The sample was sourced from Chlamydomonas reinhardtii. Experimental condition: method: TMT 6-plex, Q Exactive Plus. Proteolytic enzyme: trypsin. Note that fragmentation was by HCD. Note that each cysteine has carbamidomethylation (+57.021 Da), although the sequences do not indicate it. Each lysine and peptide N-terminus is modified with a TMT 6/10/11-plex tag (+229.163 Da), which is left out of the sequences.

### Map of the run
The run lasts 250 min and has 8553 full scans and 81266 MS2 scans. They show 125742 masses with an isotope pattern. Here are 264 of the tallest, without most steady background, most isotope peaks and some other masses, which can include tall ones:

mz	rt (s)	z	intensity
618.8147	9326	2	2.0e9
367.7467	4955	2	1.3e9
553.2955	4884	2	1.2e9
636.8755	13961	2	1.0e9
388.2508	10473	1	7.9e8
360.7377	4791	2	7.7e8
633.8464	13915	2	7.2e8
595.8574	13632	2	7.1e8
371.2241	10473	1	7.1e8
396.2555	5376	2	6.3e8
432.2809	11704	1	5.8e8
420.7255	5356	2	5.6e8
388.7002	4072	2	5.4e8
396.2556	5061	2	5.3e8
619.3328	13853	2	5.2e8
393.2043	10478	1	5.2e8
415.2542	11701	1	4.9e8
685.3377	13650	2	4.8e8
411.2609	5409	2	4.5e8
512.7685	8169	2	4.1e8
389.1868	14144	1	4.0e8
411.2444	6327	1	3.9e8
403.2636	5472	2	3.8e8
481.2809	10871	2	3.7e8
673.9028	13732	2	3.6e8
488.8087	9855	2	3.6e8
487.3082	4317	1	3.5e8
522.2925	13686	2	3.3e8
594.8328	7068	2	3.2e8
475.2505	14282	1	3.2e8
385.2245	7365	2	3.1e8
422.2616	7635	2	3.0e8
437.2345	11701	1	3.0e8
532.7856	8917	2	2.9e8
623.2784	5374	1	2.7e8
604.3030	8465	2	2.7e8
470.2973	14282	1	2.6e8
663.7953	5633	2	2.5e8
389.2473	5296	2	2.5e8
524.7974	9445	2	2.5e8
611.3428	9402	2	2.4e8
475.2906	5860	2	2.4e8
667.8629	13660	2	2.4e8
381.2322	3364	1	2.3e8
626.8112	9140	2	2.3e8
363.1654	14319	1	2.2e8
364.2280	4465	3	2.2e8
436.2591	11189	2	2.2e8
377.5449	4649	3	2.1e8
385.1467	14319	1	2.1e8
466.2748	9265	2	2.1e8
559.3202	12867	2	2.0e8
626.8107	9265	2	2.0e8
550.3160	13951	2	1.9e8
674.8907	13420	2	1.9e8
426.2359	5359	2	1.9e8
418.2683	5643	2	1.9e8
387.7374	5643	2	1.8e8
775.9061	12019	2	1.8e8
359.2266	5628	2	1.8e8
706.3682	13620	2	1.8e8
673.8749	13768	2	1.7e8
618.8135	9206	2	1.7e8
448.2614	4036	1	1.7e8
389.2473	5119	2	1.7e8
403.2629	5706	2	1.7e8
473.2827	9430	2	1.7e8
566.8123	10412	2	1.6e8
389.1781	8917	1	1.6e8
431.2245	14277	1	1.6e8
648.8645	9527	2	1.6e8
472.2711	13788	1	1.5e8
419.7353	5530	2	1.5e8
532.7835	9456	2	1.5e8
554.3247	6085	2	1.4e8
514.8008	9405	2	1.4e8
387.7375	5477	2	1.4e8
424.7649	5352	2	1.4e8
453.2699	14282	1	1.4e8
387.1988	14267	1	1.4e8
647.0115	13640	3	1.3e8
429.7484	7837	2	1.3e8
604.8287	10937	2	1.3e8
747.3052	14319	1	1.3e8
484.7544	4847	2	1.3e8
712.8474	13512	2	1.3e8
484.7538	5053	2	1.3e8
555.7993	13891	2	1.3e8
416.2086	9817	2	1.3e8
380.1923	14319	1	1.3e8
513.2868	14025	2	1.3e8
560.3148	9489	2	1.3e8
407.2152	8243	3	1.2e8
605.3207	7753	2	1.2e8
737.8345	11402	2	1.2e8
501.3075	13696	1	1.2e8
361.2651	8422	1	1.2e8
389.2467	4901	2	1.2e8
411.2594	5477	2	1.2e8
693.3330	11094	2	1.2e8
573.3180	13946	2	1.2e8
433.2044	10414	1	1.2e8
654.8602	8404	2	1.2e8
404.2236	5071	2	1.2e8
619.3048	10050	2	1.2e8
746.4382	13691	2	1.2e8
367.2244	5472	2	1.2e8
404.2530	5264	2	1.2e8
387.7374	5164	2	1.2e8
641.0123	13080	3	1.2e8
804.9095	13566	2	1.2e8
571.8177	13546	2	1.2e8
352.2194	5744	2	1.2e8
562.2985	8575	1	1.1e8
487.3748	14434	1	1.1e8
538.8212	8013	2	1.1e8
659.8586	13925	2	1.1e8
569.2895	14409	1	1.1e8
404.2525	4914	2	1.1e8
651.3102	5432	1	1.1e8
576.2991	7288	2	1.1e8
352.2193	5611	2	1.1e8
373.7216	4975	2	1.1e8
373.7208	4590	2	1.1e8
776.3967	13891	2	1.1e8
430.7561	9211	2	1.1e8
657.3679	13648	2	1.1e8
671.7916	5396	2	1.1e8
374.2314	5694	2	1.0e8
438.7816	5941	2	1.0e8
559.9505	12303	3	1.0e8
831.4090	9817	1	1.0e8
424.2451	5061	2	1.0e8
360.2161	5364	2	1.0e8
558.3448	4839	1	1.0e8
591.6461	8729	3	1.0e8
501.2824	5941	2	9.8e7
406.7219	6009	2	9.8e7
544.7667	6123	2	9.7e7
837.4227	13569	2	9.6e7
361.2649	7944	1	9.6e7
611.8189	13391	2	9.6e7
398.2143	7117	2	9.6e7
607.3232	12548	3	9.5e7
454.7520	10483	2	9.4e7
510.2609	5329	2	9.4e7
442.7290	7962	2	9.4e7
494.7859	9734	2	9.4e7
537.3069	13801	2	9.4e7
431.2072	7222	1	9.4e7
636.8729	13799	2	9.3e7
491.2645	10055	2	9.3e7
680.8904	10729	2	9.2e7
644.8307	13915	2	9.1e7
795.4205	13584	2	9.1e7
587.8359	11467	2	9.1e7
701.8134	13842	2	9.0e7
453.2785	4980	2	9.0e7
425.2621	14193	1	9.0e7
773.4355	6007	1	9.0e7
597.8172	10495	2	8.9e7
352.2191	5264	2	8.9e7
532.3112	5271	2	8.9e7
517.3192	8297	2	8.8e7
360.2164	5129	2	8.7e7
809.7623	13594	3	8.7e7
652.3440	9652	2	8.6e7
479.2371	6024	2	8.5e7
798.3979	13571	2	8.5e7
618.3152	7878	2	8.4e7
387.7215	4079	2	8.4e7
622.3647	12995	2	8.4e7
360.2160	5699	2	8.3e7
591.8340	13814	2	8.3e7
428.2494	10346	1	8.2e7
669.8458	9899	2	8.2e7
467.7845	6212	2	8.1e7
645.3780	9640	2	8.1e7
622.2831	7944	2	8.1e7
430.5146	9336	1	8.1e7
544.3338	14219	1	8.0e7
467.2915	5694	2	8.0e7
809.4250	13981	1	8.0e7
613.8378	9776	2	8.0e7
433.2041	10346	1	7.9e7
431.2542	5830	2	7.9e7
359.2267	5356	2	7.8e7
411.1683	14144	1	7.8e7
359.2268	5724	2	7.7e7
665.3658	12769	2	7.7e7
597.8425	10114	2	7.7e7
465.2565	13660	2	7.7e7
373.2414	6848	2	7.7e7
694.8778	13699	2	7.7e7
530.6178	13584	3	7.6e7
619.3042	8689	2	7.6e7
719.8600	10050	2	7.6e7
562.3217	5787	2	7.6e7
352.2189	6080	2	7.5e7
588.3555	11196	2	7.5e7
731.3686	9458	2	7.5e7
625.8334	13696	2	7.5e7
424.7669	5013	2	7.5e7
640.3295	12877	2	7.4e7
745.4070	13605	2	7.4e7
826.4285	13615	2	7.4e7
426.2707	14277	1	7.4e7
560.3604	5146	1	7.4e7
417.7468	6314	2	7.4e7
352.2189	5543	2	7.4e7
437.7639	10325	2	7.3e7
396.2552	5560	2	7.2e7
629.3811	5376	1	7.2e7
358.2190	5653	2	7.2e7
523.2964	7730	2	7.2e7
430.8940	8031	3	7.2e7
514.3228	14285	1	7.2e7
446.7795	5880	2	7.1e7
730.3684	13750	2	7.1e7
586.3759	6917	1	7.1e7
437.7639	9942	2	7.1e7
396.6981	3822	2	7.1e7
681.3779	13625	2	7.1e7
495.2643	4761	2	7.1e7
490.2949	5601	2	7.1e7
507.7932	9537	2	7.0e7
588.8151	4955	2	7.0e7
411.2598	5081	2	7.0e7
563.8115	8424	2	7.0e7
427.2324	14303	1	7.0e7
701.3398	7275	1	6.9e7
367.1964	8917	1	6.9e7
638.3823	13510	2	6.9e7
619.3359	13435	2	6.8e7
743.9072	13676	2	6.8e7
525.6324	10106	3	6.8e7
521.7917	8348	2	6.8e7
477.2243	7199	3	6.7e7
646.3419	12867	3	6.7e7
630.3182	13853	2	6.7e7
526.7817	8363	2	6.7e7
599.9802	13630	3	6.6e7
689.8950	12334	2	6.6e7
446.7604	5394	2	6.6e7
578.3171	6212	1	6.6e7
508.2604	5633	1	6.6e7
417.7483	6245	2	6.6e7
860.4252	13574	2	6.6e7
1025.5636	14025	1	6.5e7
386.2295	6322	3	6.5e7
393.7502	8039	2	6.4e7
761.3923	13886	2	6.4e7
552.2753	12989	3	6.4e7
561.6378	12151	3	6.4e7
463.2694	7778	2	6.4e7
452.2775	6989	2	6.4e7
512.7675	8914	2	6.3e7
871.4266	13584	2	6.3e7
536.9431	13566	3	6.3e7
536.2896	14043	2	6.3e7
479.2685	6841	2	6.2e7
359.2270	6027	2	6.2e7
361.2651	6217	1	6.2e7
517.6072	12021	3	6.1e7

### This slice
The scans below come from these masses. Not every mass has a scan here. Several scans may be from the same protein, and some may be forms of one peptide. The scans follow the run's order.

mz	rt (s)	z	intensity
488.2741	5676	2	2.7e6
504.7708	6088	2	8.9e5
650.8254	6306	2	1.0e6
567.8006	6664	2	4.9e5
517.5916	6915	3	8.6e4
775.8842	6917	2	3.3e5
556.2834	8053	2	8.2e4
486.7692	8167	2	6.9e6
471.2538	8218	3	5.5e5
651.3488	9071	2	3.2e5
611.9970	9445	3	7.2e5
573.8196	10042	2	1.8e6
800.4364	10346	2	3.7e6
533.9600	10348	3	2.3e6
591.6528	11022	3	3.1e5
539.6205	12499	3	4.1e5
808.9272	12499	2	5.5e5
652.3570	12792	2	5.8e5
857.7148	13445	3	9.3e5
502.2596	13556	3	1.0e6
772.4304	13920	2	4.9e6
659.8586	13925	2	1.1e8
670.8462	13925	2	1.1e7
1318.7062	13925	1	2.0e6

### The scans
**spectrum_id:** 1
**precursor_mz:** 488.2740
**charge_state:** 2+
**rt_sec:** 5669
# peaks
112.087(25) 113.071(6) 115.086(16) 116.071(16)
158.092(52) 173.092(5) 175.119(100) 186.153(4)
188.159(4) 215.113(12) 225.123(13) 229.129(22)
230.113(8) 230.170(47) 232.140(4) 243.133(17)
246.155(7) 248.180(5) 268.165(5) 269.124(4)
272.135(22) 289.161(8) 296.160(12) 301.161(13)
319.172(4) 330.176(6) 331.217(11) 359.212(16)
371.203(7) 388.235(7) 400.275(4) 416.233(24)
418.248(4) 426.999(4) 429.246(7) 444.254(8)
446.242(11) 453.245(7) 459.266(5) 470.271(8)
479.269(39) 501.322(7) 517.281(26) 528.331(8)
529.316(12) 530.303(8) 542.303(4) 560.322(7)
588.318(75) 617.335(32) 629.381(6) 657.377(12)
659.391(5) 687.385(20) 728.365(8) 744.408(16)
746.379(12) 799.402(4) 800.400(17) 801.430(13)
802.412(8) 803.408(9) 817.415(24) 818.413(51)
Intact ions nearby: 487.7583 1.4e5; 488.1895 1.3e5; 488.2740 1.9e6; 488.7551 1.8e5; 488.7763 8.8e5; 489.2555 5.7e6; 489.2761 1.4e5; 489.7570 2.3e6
Peptide: ESAAVGGR
P(correct): 0.99
Close rivals: none in contention
From: Variable flagella 3 (VFL3, Q68UI8)
Fragment ions:
mz,ion
112.09,imm R-NH3
158.09,y1-NH3
175.12,y1
215.11,y2-NH3
230.11,internal SAA
230.17,intact tag
232.14,y2
272.14,y3-NH3
289.16,y3
331.22,a1
359.21,b1
371.20,y4-NH3
418.25,a2
446.24,b2
459.27,y5
479.27,p-H2O^2
517.28,b3
530.30,y6
560.32,a4
588.32,b4
617.34,y7
659.39,a5
687.39,b5
744.41,b6
801.43,b7

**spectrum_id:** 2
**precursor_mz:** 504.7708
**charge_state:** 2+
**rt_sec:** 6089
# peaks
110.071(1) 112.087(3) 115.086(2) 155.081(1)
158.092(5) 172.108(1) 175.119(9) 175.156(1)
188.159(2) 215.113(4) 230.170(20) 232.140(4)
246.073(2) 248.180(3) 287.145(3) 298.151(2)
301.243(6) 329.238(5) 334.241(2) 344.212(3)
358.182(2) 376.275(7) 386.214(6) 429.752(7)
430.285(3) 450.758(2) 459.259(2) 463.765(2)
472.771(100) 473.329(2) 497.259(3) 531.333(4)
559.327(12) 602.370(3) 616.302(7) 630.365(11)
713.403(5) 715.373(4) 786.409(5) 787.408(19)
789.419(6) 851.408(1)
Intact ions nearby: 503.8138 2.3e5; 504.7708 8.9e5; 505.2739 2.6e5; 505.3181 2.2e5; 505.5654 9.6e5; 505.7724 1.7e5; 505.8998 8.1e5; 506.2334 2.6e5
Peptide: VTEAM[Oxidation]GR
P(correct): 0.90
Close rivals: none in contention
From: Uncharacterized protein (CHLRE_06g305400v5, A0A2K3DRA4)
Fragment ions:
mz,ion
112.09,imm R-NH3
158.09,y1-NH3
175.12,y1
215.11,y2-NH3
230.17,intact tag
232.14,y2
301.24,a1
329.24,b1
386.21,y4-CH4SO
430.29,b2
472.77,p-CH4SO^2
531.33,a3
559.33,b3
602.37,a4
616.30,y6-CH4SO
630.37,b4
713.40,b5-CH4SO

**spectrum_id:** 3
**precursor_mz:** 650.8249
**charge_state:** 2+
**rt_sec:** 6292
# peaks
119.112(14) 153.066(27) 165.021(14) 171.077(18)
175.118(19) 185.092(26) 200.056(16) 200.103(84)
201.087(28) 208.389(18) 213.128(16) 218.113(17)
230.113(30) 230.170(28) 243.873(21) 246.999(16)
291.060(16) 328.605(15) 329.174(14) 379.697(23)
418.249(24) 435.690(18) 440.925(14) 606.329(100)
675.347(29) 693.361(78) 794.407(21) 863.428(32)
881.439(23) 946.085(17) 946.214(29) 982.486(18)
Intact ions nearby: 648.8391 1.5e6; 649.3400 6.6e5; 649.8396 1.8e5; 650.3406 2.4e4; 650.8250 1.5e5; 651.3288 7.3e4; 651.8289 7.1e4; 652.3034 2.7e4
Peptide: TSSTSTSTTQA
P(correct): 0.95
Close rivals: none in contention
From: Variable flagella 3 (VFL3, Q68UI8)
Fragment ions:
mz,ion
200.10,y2-H2O
201.09,y2-NH3
218.11,y2
230.11,internal TQ
230.17,intact tag
418.25,b2
606.33,b4
675.35,b5-H2O
693.36,b5
794.41,b6
863.43,b7-H2O
881.44,b7
982.49,b8

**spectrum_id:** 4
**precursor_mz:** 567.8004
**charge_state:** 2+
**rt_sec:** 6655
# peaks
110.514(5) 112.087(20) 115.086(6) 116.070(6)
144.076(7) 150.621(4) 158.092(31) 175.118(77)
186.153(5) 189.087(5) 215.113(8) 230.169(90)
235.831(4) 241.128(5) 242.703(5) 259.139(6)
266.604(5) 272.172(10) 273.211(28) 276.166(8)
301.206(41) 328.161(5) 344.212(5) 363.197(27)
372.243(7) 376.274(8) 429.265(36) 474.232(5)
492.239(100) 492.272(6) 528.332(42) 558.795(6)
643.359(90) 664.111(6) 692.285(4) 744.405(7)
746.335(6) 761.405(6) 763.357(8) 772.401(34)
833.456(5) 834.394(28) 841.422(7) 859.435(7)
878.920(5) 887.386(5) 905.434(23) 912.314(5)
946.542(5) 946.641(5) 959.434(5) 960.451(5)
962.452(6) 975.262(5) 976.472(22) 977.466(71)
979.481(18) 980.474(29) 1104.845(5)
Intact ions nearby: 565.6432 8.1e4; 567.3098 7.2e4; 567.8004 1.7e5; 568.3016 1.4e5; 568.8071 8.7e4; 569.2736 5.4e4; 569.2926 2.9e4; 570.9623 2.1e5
Peptide: AAGVDESTR
P(correct): 0.99
Close rivals: none in contention
From: BTB domain-containing protein (CHLRE_10g419850v5, A0A2K3D928)
Fragment ions:
mz,ion
112.09,imm R-NH3
158.09,y1-NH3
175.12,y1
189.09,internal ST
230.17,intact tag
259.14,y2-NH3
273.21,a1
276.17,y2
301.21,b1
363.20,y3
372.24,b2
429.27,b3
474.23,y4-H2O
492.24,y4
528.33,b4
558.80,p-H2O^2
643.36,b5
744.41,a6
746.34,y7-NH3
763.36,y7
772.40,b6
834.39,y8
841.42,b7-H2O
859.44,b7

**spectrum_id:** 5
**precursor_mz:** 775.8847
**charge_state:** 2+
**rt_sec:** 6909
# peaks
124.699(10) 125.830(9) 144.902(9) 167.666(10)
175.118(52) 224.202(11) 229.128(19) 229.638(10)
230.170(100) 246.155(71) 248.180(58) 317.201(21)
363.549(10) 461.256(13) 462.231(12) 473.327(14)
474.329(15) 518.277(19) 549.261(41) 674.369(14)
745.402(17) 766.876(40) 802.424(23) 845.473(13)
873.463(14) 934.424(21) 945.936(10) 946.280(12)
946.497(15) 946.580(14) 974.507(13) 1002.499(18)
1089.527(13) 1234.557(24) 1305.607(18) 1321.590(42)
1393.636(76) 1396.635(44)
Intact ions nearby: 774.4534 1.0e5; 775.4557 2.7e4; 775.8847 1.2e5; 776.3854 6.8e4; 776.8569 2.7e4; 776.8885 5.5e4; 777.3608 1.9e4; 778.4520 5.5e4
Peptide: SGSGVGAGAESSEAR
P(correct): 0.99
Close rivals: none in contention
From: Variable flagella 3 (VFL3, Q68UI8)
Fragment ions:
mz,ion
175.12,y1
229.13,y2-NH3
230.17,intact tag
246.16,y2
317.20,b1
461.26,b3
462.23,y4
518.28,b4
549.26,y5
674.37,b6
745.40,b7
766.88,p-H2O^2
802.42,b8
873.46,b9
934.42,y10
974.51,a10
1002.50,b10
1089.53,b11
1234.56,y14
1305.61,b13

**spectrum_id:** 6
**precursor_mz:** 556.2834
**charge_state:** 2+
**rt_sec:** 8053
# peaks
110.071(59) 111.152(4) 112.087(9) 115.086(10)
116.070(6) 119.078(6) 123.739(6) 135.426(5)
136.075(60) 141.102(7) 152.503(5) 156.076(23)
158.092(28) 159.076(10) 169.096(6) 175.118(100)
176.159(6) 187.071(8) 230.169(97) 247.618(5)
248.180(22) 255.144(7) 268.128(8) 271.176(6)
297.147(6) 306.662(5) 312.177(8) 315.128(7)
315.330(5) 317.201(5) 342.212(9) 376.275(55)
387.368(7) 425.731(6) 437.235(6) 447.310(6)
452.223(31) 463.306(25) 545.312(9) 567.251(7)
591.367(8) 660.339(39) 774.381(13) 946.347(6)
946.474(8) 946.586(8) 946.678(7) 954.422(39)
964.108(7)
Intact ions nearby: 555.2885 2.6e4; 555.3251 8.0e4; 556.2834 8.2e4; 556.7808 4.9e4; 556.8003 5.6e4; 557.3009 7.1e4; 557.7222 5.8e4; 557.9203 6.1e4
Peptide: SVEDNYR
P(correct): 0.70
Close rivals: none in contention
From: procollagen-proline 4-dioxygenase (CHLRE_02g081600v5, A0A2K3E0K8), if the peptide is right
Fragment ions:
mz,ion
112.09,imm R-NH3
136.08,imm Y
158.09,y1-NH3
175.12,y1
230.17,intact tag
317.20,b1
452.22,y3
545.31,b3
567.25,y4
660.34,b4
774.38,b5

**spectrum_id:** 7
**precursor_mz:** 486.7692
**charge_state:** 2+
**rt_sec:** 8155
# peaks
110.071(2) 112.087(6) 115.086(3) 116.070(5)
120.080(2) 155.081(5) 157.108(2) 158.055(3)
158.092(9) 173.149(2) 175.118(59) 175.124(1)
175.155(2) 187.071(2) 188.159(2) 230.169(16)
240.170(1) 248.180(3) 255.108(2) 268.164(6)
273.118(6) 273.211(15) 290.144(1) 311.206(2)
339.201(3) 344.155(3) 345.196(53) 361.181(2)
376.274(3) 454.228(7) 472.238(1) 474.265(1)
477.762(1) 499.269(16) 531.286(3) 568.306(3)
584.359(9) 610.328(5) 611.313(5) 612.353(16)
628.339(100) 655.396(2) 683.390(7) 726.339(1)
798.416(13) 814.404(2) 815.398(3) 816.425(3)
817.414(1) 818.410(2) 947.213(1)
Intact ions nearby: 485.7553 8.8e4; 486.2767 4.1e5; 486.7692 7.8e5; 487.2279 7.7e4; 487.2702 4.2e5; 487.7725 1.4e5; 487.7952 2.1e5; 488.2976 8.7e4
Peptide: DPGLADR
P(correct): 0.99
Close rivals: none in contention
From: Cilia- and flagella-associated protein 43 (CHLRE_08g374700v5, A0A2K3DHL8)
Fragment ions:
mz,ion
112.09,imm R-NH3
155.08,internal PG
157.11,y1-H2O
158.09,y1-NH3
175.12,y1
187.07,internal AD
230.17,intact tag
268.16,internal PGL
273.12,y2-NH3
290.14,y2
339.20,internal PGLA
344.16,y3-NH3
345.20,b1
361.18,y3
454.23,internal PGLAD
474.27,y4
477.76,p-H2O^2
499.27,b3
531.29,y5
584.36,a4
610.33,y6-H2O
611.31,y6-NH3
612.35,b4
628.34,y6
655.40,a5
683.39,b5
798.42,b6

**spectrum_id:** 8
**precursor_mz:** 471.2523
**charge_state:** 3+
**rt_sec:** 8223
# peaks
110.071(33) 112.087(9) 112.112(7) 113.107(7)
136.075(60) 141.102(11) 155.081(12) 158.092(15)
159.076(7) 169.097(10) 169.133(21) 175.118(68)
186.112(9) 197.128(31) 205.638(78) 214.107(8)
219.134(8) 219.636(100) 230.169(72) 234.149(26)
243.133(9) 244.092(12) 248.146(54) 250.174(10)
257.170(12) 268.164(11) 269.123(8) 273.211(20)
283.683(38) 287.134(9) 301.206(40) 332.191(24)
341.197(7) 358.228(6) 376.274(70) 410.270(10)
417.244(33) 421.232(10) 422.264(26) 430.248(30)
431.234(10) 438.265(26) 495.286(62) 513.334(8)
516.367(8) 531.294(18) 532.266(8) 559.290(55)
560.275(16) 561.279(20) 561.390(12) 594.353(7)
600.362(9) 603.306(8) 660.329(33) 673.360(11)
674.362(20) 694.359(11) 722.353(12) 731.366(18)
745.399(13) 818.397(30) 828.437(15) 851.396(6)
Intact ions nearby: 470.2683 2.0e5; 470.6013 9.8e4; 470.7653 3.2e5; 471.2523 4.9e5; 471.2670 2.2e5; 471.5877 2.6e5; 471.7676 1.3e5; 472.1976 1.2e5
Peptide: AHGVSAGADLER
P(correct): 0.99
Close rivals: none in contention
From: Uncharacterized protein (CHLRE_06g305400v5, A0A2K3DRA4)
Fragment ions:
mz,ion
110.07,imm H
112.09,imm R-NH3
158.09,y1-NH3
159.08,internal SA
175.12,y1
219.64,b2^2
230.17,intact tag
243.13,internal LE
244.09,internal GAD
248.15,b3^2
273.21,a1
287.13,y2-NH3
301.21,b1
332.19,b5-H2O^2
341.20,b5^2
410.27,a2
417.24,y3
438.27,b2
495.29,b3
532.27,y4
594.35,b4
603.31,y5
660.33,y6
731.37,y7
818.40,y8

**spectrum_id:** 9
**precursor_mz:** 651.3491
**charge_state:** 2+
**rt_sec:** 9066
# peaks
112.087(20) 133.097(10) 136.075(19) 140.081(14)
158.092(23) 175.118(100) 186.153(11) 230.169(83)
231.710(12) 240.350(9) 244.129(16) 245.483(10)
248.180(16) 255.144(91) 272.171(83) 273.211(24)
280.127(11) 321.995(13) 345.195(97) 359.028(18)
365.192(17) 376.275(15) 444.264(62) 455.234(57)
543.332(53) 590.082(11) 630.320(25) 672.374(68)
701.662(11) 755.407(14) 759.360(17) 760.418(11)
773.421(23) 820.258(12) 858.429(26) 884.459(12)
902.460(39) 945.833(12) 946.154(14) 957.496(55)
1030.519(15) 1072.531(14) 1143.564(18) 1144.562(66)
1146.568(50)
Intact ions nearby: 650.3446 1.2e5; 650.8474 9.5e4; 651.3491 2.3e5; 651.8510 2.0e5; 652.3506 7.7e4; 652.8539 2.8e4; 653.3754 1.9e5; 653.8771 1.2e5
Peptide: DVVETEQPR
P(correct): 0.99
Close rivals: none in contention
From: Cyclic nucleotide-binding domain-containing protein (CHLRE_01g069837v5, A0A2K3E8I9)
Fragment ions:
mz,ion
112.09,imm R-NH3
158.09,y1-NH3
175.12,y1
230.17,intact tag
255.14,y2-NH3
272.17,y2
345.20,b1
444.26,b2
543.33,b3
630.32,y5
672.37,b4
755.41,b5-H2O
759.36,y6
773.42,b5
858.43,y7
884.46,b6-H2O
902.46,b6
957.50,y8
1030.52,b7

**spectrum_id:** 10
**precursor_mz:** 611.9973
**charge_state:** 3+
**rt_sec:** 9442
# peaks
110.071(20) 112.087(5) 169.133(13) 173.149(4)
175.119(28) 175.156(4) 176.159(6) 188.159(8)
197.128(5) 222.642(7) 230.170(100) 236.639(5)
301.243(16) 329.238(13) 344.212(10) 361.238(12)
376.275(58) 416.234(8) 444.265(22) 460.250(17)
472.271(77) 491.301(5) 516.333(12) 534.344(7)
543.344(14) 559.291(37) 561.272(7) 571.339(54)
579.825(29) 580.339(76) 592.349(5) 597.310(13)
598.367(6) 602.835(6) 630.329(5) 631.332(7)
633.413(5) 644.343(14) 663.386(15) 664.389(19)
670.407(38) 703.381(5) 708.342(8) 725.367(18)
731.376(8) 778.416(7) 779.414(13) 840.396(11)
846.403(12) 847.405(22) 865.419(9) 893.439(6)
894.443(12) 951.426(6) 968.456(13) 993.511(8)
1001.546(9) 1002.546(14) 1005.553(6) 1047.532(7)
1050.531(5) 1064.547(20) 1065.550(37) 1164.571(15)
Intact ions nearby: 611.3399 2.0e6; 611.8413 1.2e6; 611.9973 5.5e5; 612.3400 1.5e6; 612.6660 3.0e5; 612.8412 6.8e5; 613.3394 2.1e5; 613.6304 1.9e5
Peptide: NQVVPVQDQHGVER
P(correct): 0.99
Close rivals: none in contention
From: HECT-type E3 ubiquitin transferase (CHLRE_12g548100v5, A0A2K3D6D9)
Fragment ions:
mz,ion
110.07,imm H
112.09,imm R-NH3
175.12,y1
230.17,intact tag
344.21,b1
460.25,y4
472.27,b2
543.34,a3
571.34,b3
597.31,y5
670.41,b4
708.34,y6-NH3
725.37,y6
840.40,y7
951.43,y8-NH3
968.46,y8
1164.57,y10
Likely also present: VDDATDK, 2+, precursor 611.34. Ions: y1 376.28, b2 444.27, y2 491.30, b3 559.29, y3 592.35, b4 630.33, y4 663.39, b5 731.38, y5 778.42, b6 846.40, y6 893.44

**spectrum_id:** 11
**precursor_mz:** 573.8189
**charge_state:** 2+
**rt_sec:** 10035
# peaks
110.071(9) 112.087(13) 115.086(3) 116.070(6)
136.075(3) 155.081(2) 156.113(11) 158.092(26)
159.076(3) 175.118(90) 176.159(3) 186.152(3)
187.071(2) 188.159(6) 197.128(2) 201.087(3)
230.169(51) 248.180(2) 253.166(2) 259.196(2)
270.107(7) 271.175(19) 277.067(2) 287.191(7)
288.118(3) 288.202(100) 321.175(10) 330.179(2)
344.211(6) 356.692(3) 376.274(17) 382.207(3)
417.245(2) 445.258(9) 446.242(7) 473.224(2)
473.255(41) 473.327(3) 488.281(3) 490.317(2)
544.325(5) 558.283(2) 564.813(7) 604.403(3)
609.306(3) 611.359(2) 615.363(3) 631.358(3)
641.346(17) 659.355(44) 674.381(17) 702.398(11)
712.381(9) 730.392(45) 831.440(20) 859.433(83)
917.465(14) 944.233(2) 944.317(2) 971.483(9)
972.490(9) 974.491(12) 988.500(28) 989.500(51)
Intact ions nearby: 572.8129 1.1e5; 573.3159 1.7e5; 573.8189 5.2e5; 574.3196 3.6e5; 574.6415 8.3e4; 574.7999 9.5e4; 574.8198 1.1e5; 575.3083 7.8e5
Peptide: GGEVSAELR
P(correct): 0.95
Close rivals: none in contention
From: Variable flagella 3 (VFL3, Q68UI8)
Fragment ions:
mz,ion
112.09,imm R-NH3
158.09,y1-NH3
159.08,internal SA
175.12,y1
187.07,internal GE
201.09,internal AE
230.17,intact tag
259.20,a1
270.11,internal SAE-H2O
271.18,y2-NH3
287.19,b1
288.12,internal SAE
288.20,y2
344.21,b2
417.25,y3
445.26,a3
473.26,b3
488.28,y4
558.28,y5-NH3
564.81,p-H2O^2
631.36,a5
641.35,b5-H2O
659.36,b5
674.38,y6
702.40,a6
712.38,b6-H2O
730.39,b6
831.44,a7
859.43,b7

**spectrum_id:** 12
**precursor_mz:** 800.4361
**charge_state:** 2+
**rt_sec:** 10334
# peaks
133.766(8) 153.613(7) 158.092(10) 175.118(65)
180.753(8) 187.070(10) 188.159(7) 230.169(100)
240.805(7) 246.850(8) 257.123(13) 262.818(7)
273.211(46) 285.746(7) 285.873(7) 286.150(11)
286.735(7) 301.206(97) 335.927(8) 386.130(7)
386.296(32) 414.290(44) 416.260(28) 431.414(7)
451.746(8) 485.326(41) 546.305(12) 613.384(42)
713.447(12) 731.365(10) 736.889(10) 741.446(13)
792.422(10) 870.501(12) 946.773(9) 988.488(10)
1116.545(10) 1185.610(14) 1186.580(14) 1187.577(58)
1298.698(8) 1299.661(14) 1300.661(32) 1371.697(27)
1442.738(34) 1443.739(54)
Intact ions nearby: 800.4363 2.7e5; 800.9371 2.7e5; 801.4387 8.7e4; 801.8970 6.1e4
Peptide: AIAQQQGEELQR
P(correct): 0.99
Close rivals: none in contention
From: Cilia- and flagella-associated protein 43 (CHLRE_08g374700v5, A0A2K3DHL8)
Fragment ions:
mz,ion
158.09,y1-NH3
175.12,y1
187.07,internal GE
230.17,intact tag
257.12,internal QQ
273.21,a1
286.15,y2-NH3
301.21,b1
386.30,a2
414.29,b2
416.26,y3
485.33,b3
613.38,b4
713.45,a5
731.37,y6
741.45,b5
1186.58,y10
1299.66,y11

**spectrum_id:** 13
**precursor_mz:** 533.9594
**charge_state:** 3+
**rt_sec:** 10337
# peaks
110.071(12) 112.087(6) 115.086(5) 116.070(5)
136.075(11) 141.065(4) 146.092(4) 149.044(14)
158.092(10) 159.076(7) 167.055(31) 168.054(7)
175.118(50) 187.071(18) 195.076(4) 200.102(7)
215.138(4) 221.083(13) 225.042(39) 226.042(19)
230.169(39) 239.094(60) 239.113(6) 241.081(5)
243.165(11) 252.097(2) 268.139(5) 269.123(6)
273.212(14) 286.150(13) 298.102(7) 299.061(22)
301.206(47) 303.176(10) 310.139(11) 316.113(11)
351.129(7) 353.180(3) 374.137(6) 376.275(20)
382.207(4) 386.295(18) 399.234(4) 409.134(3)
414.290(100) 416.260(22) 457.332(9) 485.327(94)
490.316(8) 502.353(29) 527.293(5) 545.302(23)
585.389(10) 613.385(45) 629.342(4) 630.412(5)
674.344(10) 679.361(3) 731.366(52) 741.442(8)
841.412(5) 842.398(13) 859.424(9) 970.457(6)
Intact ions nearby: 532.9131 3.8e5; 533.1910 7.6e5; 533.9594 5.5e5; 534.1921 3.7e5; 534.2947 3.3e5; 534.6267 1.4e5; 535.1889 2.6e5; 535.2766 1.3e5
The same neutral mass as scan 12, in a different charge state and at about the same time. Recurring here: that scan's b1, b2, b3, b4, b5, y1, y3 and y6.
Peptide: AIAQQQGEELQR
P(correct): 0.99
Close rivals: none in contention
From: Cilia- and flagella-associated protein 43 (CHLRE_08g374700v5, A0A2K3DHL8)
Fragment ions:
mz,ion
112.09,imm R-NH3
158.09,y1-NH3
159.08,internal GE-CO
175.12,y1
187.07,internal GE
200.10,internal AQ
230.17,intact tag
273.21,a1
286.15,y2-NH3
298.10,internal GEE-H2O
301.21,b1
303.18,y2
316.11,internal GEE
386.30,a2
399.23,y3-NH3
414.29,b2
416.26,y3
457.33,a3
485.33,b3
527.29,y4-H2O
545.30,y4
585.39,a4
613.39,b4
674.34,y5
731.37,y6
741.44,b5
841.41,y7-H2O
842.40,y7-NH3
859.42,y7
970.46,y8-NH3

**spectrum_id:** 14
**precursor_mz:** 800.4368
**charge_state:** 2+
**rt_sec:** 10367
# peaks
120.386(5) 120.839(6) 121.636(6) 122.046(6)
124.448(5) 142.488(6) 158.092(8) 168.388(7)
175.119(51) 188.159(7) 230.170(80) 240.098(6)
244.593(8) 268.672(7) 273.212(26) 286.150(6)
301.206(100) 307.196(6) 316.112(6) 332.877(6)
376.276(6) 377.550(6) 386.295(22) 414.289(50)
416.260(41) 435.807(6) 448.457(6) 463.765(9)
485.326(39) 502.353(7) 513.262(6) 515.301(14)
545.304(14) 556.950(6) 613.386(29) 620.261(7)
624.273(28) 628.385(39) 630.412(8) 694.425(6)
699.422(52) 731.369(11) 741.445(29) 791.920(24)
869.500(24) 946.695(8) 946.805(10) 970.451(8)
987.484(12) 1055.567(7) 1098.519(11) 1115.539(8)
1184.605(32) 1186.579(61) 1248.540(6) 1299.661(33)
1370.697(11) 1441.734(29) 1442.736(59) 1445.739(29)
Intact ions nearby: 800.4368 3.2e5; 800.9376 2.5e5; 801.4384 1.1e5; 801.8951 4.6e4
Same precursor as scan 12. Shared peaks include that scan's b3, b4, b5, y1, y3, y6, y10 and y11.
Peptide: AIAQQQGEELQR
P(correct): 0.99
Close rivals: none in contention
From: Cilia- and flagella-associated protein 43 (CHLRE_08g374700v5, A0A2K3DHL8)
Fragment ions:
mz,ion
158.09,y1-NH3
175.12,y1
230.17,intact tag
273.21,a1
286.15,y2-NH3
301.21,b1
316.11,internal GEE
386.30,a2
414.29,b2
416.26,y3
485.33,b3
545.30,y4
613.39,b4
731.37,y6
741.45,b5
791.92,p-NH3^2
869.50,b6
970.45,y8-NH3
987.48,y8
1055.57,b8
1098.52,y9-NH3
1115.54,y9
1184.61,b9
1186.58,y10
1299.66,y11

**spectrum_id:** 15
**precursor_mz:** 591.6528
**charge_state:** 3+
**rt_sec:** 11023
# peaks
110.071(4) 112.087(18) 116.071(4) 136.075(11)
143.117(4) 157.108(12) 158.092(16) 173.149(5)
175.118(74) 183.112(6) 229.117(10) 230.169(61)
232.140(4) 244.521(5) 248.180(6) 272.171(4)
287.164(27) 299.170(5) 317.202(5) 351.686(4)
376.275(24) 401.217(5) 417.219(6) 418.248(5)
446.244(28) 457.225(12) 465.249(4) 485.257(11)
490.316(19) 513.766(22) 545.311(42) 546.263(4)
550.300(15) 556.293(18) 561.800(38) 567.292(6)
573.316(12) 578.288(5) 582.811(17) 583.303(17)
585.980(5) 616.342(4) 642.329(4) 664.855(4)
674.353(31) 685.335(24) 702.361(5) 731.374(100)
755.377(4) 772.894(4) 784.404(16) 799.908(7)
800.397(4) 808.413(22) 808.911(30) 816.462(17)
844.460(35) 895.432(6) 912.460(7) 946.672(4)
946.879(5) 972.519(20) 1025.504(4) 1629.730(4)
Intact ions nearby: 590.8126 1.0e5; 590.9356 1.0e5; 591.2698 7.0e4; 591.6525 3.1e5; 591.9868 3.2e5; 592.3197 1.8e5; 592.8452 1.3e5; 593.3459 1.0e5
Peptide: SEVEGLQVEAGNRR
P(correct): 0.99
Close rivals: none in contention
From: Variable flagella 3 (VFL3, Q68UI8)
Fragment ions:
mz,ion
112.09,imm R-NH3
157.11,y1-H2O
158.09,y1-NH3
175.12,y1
229.12,internal EV
230.17,intact tag
287.16,y5^2
299.17,internal GLQ
317.20,b1
351.69,y6^2
401.22,y7^2
418.25,a2
446.24,b2
465.25,y8^2
485.26,y4-NH3
545.31,b3
550.30,y10^2
556.29,y5-NH3
573.32,y5
585.98,p-NH3^3
674.35,b4
685.34,y6-NH3
702.36,y6
731.37,b5
784.40,y7-NH3
816.46,a6
844.46,b6
912.46,y8-NH3
972.52,b7

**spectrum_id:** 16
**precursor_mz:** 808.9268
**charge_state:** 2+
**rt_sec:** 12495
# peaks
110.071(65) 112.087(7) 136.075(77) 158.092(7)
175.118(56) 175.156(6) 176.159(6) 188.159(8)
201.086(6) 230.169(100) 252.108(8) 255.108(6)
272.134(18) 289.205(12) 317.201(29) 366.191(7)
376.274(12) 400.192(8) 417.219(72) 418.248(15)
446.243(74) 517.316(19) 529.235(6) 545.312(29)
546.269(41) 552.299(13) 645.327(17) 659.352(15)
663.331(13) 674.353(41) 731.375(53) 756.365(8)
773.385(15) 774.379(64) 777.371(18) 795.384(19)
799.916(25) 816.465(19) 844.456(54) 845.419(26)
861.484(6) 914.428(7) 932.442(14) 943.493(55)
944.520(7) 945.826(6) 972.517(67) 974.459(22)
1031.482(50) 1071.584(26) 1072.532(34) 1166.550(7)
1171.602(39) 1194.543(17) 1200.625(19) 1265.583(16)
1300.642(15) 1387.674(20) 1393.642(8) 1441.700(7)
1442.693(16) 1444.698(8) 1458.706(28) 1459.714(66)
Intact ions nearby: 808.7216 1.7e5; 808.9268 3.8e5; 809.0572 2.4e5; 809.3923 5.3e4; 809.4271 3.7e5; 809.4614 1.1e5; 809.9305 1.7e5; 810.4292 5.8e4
Against scan 15, the neutral mass is about 156.10 Da lighter. The peaks in common include that scan's b1, b2, b3, b4, b5, b6, b7 and y1. Shifted by that mass: that scan's y5 to 417.22 (y4 here).
Peptide: SEVEGLQVEAGNR
P(correct): 0.99
Close rivals: none in contention
From: Variable flagella 3 (VFL3, Q68UI8)
Fragment ions:
mz,ion
112.09,imm R-NH3
158.09,y1-NH3
175.12,y1
201.09,internal EA
230.17,intact tag
272.13,y2-NH3
289.21,a1
317.20,b1
400.19,y4-NH3
417.22,y4
418.25,a2
446.24,b2
517.32,a3
529.24,y5-NH3
545.31,b3
645.33,y6
674.35,b4
731.38,b5
756.37,y7-NH3
773.39,y7
799.92,p-H2O^2
816.47,a6
844.46,b6
943.49,y9
944.52,a7
972.52,b7
1071.58,b8
1072.53,y10
1171.60,y11
1200.63,b9
1300.64,y12

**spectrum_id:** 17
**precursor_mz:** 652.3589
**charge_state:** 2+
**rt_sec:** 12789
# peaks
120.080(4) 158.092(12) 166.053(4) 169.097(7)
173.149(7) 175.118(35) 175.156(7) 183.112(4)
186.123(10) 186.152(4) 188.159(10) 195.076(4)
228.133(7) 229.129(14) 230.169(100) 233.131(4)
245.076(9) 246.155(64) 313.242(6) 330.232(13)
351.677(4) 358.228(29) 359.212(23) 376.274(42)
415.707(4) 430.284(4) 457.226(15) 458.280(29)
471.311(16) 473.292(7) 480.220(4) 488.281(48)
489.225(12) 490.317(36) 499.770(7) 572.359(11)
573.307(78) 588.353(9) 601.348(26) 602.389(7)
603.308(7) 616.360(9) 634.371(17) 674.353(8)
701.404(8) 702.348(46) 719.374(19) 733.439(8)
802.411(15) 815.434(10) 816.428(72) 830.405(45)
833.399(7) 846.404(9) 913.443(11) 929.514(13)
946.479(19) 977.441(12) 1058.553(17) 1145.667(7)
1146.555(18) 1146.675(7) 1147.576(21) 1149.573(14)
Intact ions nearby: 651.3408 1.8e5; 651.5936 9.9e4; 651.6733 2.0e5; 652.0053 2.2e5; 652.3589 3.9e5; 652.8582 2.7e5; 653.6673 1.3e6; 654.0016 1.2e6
Peptide: QLTEDLEAR
P(correct): 0.99
Close rivals: none in contention
From: Variable flagella 3 (VFL3, Q68UI8)
Fragment ions:
mz,ion
158.09,y1-NH3
175.12,y1
229.13,y2-NH3
230.17,intact tag
246.16,y2
330.23,a1
358.23,b1
471.31,b2
488.28,y4
572.36,b3
603.31,y5
701.40,b4
816.43,b5
833.40,y7
929.51,b6
946.48,y8
1058.55,b7

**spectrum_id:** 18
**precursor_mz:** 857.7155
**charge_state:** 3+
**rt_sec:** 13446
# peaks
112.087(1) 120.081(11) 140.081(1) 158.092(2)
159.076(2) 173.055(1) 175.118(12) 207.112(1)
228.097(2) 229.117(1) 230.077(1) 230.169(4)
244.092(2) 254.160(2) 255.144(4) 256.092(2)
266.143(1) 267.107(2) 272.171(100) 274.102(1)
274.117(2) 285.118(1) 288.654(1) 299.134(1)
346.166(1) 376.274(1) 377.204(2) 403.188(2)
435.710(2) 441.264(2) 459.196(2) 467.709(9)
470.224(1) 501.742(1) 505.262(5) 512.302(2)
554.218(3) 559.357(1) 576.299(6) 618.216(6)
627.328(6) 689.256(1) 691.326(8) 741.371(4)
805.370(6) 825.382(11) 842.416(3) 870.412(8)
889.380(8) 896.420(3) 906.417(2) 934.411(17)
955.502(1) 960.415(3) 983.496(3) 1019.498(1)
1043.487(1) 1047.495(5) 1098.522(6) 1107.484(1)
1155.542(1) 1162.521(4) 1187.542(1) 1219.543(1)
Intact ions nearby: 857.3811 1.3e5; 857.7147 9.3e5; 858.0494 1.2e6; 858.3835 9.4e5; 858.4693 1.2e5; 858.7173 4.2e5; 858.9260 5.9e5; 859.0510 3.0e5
Peptide: not identified

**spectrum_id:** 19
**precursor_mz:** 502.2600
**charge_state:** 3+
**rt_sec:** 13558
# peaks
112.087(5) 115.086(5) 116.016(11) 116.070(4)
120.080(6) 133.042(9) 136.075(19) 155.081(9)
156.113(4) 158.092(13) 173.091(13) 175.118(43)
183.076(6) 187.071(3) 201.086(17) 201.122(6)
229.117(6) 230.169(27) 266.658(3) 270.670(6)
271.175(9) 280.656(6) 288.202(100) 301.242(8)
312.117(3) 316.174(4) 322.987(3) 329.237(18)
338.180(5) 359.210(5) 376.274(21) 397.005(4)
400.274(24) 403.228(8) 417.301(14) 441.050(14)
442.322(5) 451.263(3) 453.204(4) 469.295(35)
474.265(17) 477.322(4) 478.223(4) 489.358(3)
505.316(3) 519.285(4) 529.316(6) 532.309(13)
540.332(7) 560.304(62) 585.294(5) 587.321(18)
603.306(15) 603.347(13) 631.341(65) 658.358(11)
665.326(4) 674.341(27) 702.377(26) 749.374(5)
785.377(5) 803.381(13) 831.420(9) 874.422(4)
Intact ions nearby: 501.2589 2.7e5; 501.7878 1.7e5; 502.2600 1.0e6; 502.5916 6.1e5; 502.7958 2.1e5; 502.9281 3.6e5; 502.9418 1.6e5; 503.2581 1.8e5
Peptide: VACAAEAEADLR
P(correct): 0.99
Close rivals: none in contention
From: Cyclic nucleotide-binding domain-containing protein (CHLRE_01g069837v5, A0A2K3E8I9)
Fragment ions:
mz,ion
112.09,imm R-NH3
133.04,imm C(cam)
158.09,y1-NH3
173.09,internal AE-CO
175.12,y1
183.08,internal AE-H2O
187.07,internal AD
201.09,internal AE
201.12,internal DL-CO
229.12,internal DL
230.17,intact tag
271.18,y2-NH3
288.20,y2
301.24,a1
329.24,b1
400.27,b2
403.23,y3
474.27,y4
532.31,a3
560.30,b3
585.29,y5-H2O
603.31,y5
603.35,a4
631.34,b4
674.34,y6
702.38,b5
785.38,y7-H2O
803.38,y7
831.42,b6
874.42,y8

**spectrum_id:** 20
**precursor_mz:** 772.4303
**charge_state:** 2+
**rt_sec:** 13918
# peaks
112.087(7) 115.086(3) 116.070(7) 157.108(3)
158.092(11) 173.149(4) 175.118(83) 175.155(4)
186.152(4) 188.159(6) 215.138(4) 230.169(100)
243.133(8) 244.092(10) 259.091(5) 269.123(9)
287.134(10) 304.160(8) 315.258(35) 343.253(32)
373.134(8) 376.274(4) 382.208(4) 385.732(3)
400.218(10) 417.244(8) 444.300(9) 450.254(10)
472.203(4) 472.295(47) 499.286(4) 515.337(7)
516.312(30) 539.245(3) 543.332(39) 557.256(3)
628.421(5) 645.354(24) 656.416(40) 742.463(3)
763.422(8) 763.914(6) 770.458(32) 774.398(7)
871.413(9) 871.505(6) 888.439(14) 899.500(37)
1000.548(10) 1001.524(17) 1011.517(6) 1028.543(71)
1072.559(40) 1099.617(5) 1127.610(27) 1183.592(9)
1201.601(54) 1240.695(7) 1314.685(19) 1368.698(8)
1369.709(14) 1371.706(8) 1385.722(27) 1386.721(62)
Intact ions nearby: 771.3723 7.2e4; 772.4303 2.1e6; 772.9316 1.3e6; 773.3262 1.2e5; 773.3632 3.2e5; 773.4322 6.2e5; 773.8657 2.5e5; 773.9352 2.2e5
Peptide: IEALNEEVLER
P(correct): 0.99
Close rivals: none in contention
From: Cilia- and flagella-associated protein 43 (CHLRE_08g374700v5, A0A2K3DHL8)
Fragment ions:
mz,ion
112.09,imm R-NH3
157.11,y1-H2O
158.09,y1-NH3
175.12,y1
215.14,internal LE-CO
230.17,intact tag
243.13,internal LE
244.09,internal NE
259.09,internal EE
287.13,y2-NH3
304.16,y2
315.26,a1
343.25,b1
373.13,internal NEE
400.22,y3-NH3
417.24,y3
444.30,a2
472.20,internal NEEV
472.30,b2
499.29,y4-NH3
515.34,a3
516.31,y4
543.33,b3
628.42,a4
645.35,y5
656.42,b4
742.46,a5
763.42,p-H2O^2
763.91,p-NH3^2
770.46,b5
774.40,y6
871.41,y7-NH3
871.51,a6
888.44,y7
899.50,b6
1000.55,a7
1001.52,y8
1011.52,b7-NH3
1028.54,b7
1072.56,y9
1099.62,a8
1127.61,b8
1183.59,y10-H2O
1201.60,y10
1240.70,b9

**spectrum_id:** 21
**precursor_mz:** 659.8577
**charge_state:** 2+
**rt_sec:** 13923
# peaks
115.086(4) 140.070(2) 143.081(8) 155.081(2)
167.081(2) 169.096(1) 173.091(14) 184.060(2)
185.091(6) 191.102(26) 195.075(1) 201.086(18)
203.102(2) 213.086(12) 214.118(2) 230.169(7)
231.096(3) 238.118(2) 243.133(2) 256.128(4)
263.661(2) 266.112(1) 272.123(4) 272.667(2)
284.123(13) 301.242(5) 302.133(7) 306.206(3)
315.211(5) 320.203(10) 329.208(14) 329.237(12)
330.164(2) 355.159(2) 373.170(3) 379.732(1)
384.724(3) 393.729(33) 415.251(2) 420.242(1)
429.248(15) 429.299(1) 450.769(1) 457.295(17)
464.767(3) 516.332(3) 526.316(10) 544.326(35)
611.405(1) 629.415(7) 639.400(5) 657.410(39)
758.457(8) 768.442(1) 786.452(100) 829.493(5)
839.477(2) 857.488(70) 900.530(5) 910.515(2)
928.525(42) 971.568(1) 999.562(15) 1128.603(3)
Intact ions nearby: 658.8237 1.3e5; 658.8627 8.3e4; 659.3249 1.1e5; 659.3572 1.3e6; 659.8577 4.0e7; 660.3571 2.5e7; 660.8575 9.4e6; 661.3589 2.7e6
Peptide: VQSLEAAAETA
P(correct): 0.99
Close rivals: none in contention
From: Flagellar associated protein 174 (CHLRE_02g105950v5, A8I439)
Fragment ions:
mz,ion
115.09,internal AA-CO
143.08,internal AA
173.09,y2-H2O
191.10,y2
201.09,internal EA
203.10,internal ET-CO
213.09,internal ET-H2O
214.12,internal AAA
230.17,intact tag
231.10,internal ET
243.13,internal LE
272.12,internal EAA
301.24,a1
302.13,y3-H2O
329.24,b1
330.16,internal SLE
373.17,y4-H2O
429.30,a2
457.30,b2
516.33,a3
526.32,b3-H2O
544.33,b3
629.42,a4
639.40,b4-H2O
657.41,b4
758.46,a5
768.44,b5-H2O
786.45,b5
829.49,a6
839.48,b6-H2O
857.49,b6
900.53,a7
910.52,b7-H2O
928.53,b7
971.57,a8
999.56,b8
1128.60,b9

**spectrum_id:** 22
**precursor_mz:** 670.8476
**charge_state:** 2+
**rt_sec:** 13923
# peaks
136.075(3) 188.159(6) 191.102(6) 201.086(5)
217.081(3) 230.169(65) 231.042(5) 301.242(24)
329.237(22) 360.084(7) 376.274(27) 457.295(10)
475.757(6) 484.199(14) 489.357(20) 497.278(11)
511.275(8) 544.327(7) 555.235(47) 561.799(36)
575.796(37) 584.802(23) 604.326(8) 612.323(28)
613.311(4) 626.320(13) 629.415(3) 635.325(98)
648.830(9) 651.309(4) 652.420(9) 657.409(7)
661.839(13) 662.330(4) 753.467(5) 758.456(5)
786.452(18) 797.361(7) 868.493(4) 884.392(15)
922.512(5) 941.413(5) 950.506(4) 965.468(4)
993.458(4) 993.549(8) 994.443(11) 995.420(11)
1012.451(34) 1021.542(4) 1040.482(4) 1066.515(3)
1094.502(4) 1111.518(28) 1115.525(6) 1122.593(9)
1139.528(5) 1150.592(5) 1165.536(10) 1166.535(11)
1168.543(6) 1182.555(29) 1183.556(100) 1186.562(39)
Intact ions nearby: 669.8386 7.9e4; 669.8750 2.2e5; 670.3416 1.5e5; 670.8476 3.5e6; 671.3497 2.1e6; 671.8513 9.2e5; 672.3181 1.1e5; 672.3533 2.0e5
Peptide: none found

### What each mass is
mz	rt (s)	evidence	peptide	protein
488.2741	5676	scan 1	ESAAVGGR	VFL3
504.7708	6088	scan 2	VTEAM[Oxidation]GR	Uncharacterized protein (A0A2K3DRA4)
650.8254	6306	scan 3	TSSTSTSTTQA	VFL3
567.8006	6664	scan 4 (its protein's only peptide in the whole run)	AAGVDESTR	BTB domain-containing protein (A0A2K3D928) (rests on one peptide)
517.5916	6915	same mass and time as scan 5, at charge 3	SGSGVGAGAESSEAR	VFL3
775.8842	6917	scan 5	SGSGVGAGAESSEAR	VFL3
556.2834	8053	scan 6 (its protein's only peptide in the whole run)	SVEDNYR (uncertain)	procollagen-proline 4-dioxygenase (A0A2K3E0K8), if the peptide is right (rests on one peptide)
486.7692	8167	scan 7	DPGLADR	Cilia- and flagella-associated protein 43 (A0A2K3DHL8)
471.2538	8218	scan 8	AHGVSAGADLER	Uncharacterized protein (A0A2K3DRA4)
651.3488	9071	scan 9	DVVETEQPR	Cyclic nucleotide-binding domain-containing protein (A0A2K3E8I9)
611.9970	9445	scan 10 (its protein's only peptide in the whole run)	NQVVPVQDQHGVER	HECT-type E3 ubiquitin transferase (A0A2K3D6D9) (rests on one peptide)
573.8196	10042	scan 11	GGEVSAELR	VFL3
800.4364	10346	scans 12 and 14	AIAQQQGEELQR	Cilia- and flagella-associated protein 43 (A0A2K3DHL8)
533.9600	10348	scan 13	AIAQQQGEELQR	Cilia- and flagella-associated protein 43 (A0A2K3DHL8)
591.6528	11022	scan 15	SEVEGLQVEAGNRR	VFL3
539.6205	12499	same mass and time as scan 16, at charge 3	SEVEGLQVEAGNR	VFL3
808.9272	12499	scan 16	SEVEGLQVEAGNR	VFL3
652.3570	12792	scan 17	QLTEDLEAR	VFL3
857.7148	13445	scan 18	unknown	-
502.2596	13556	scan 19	VACAAEAEADLR	Cyclic nucleotide-binding domain-containing protein (A0A2K3E8I9)
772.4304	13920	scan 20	IEALNEEVLER	Cilia- and flagella-associated protein 43 (A0A2K3DHL8)
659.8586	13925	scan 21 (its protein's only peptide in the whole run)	VQSLEAAAETA	Flagellar associated protein 174 (A8I439) (rests on one peptide)
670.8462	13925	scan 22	unknown	-
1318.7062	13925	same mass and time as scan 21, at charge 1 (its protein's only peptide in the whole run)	VQSLEAAAETA	Flagellar associated protein 174 (A8I439) (rests on one peptide)

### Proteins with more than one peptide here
- Scans 1, 3, 5, 11, 15, 16 and 17: 7 peptides of Variable flagella 3 (VFL3, Q68UI8). These scans cover residues 155-177, 196-210, 278-286, 379-386 and 593-603 of its 603 residues.
- Scans 2 and 8: 2 peptides of Uncharacterized protein (CHLRE_06g305400v5, A0A2K3DRA4). These scans cover residues 662-673 and 677-683 of its 730 residues.
- Scans 7, 12, 13, 14 and 20: 3 peptides of Cilia- and flagella-associated protein 43 (CHLRE_08g374700v5, A0A2K3DHL8). These scans cover residues 2306-2316, 2325-2331 and 2424-2435 of its 2630 residues.
- Scans 9 and 19: 2 peptides of Cyclic nucleotide-binding domain-containing protein (CHLRE_01g069837v5, A0A2K3E8I9). These scans cover residues 80-91 and 965-973 of its 1581 residues.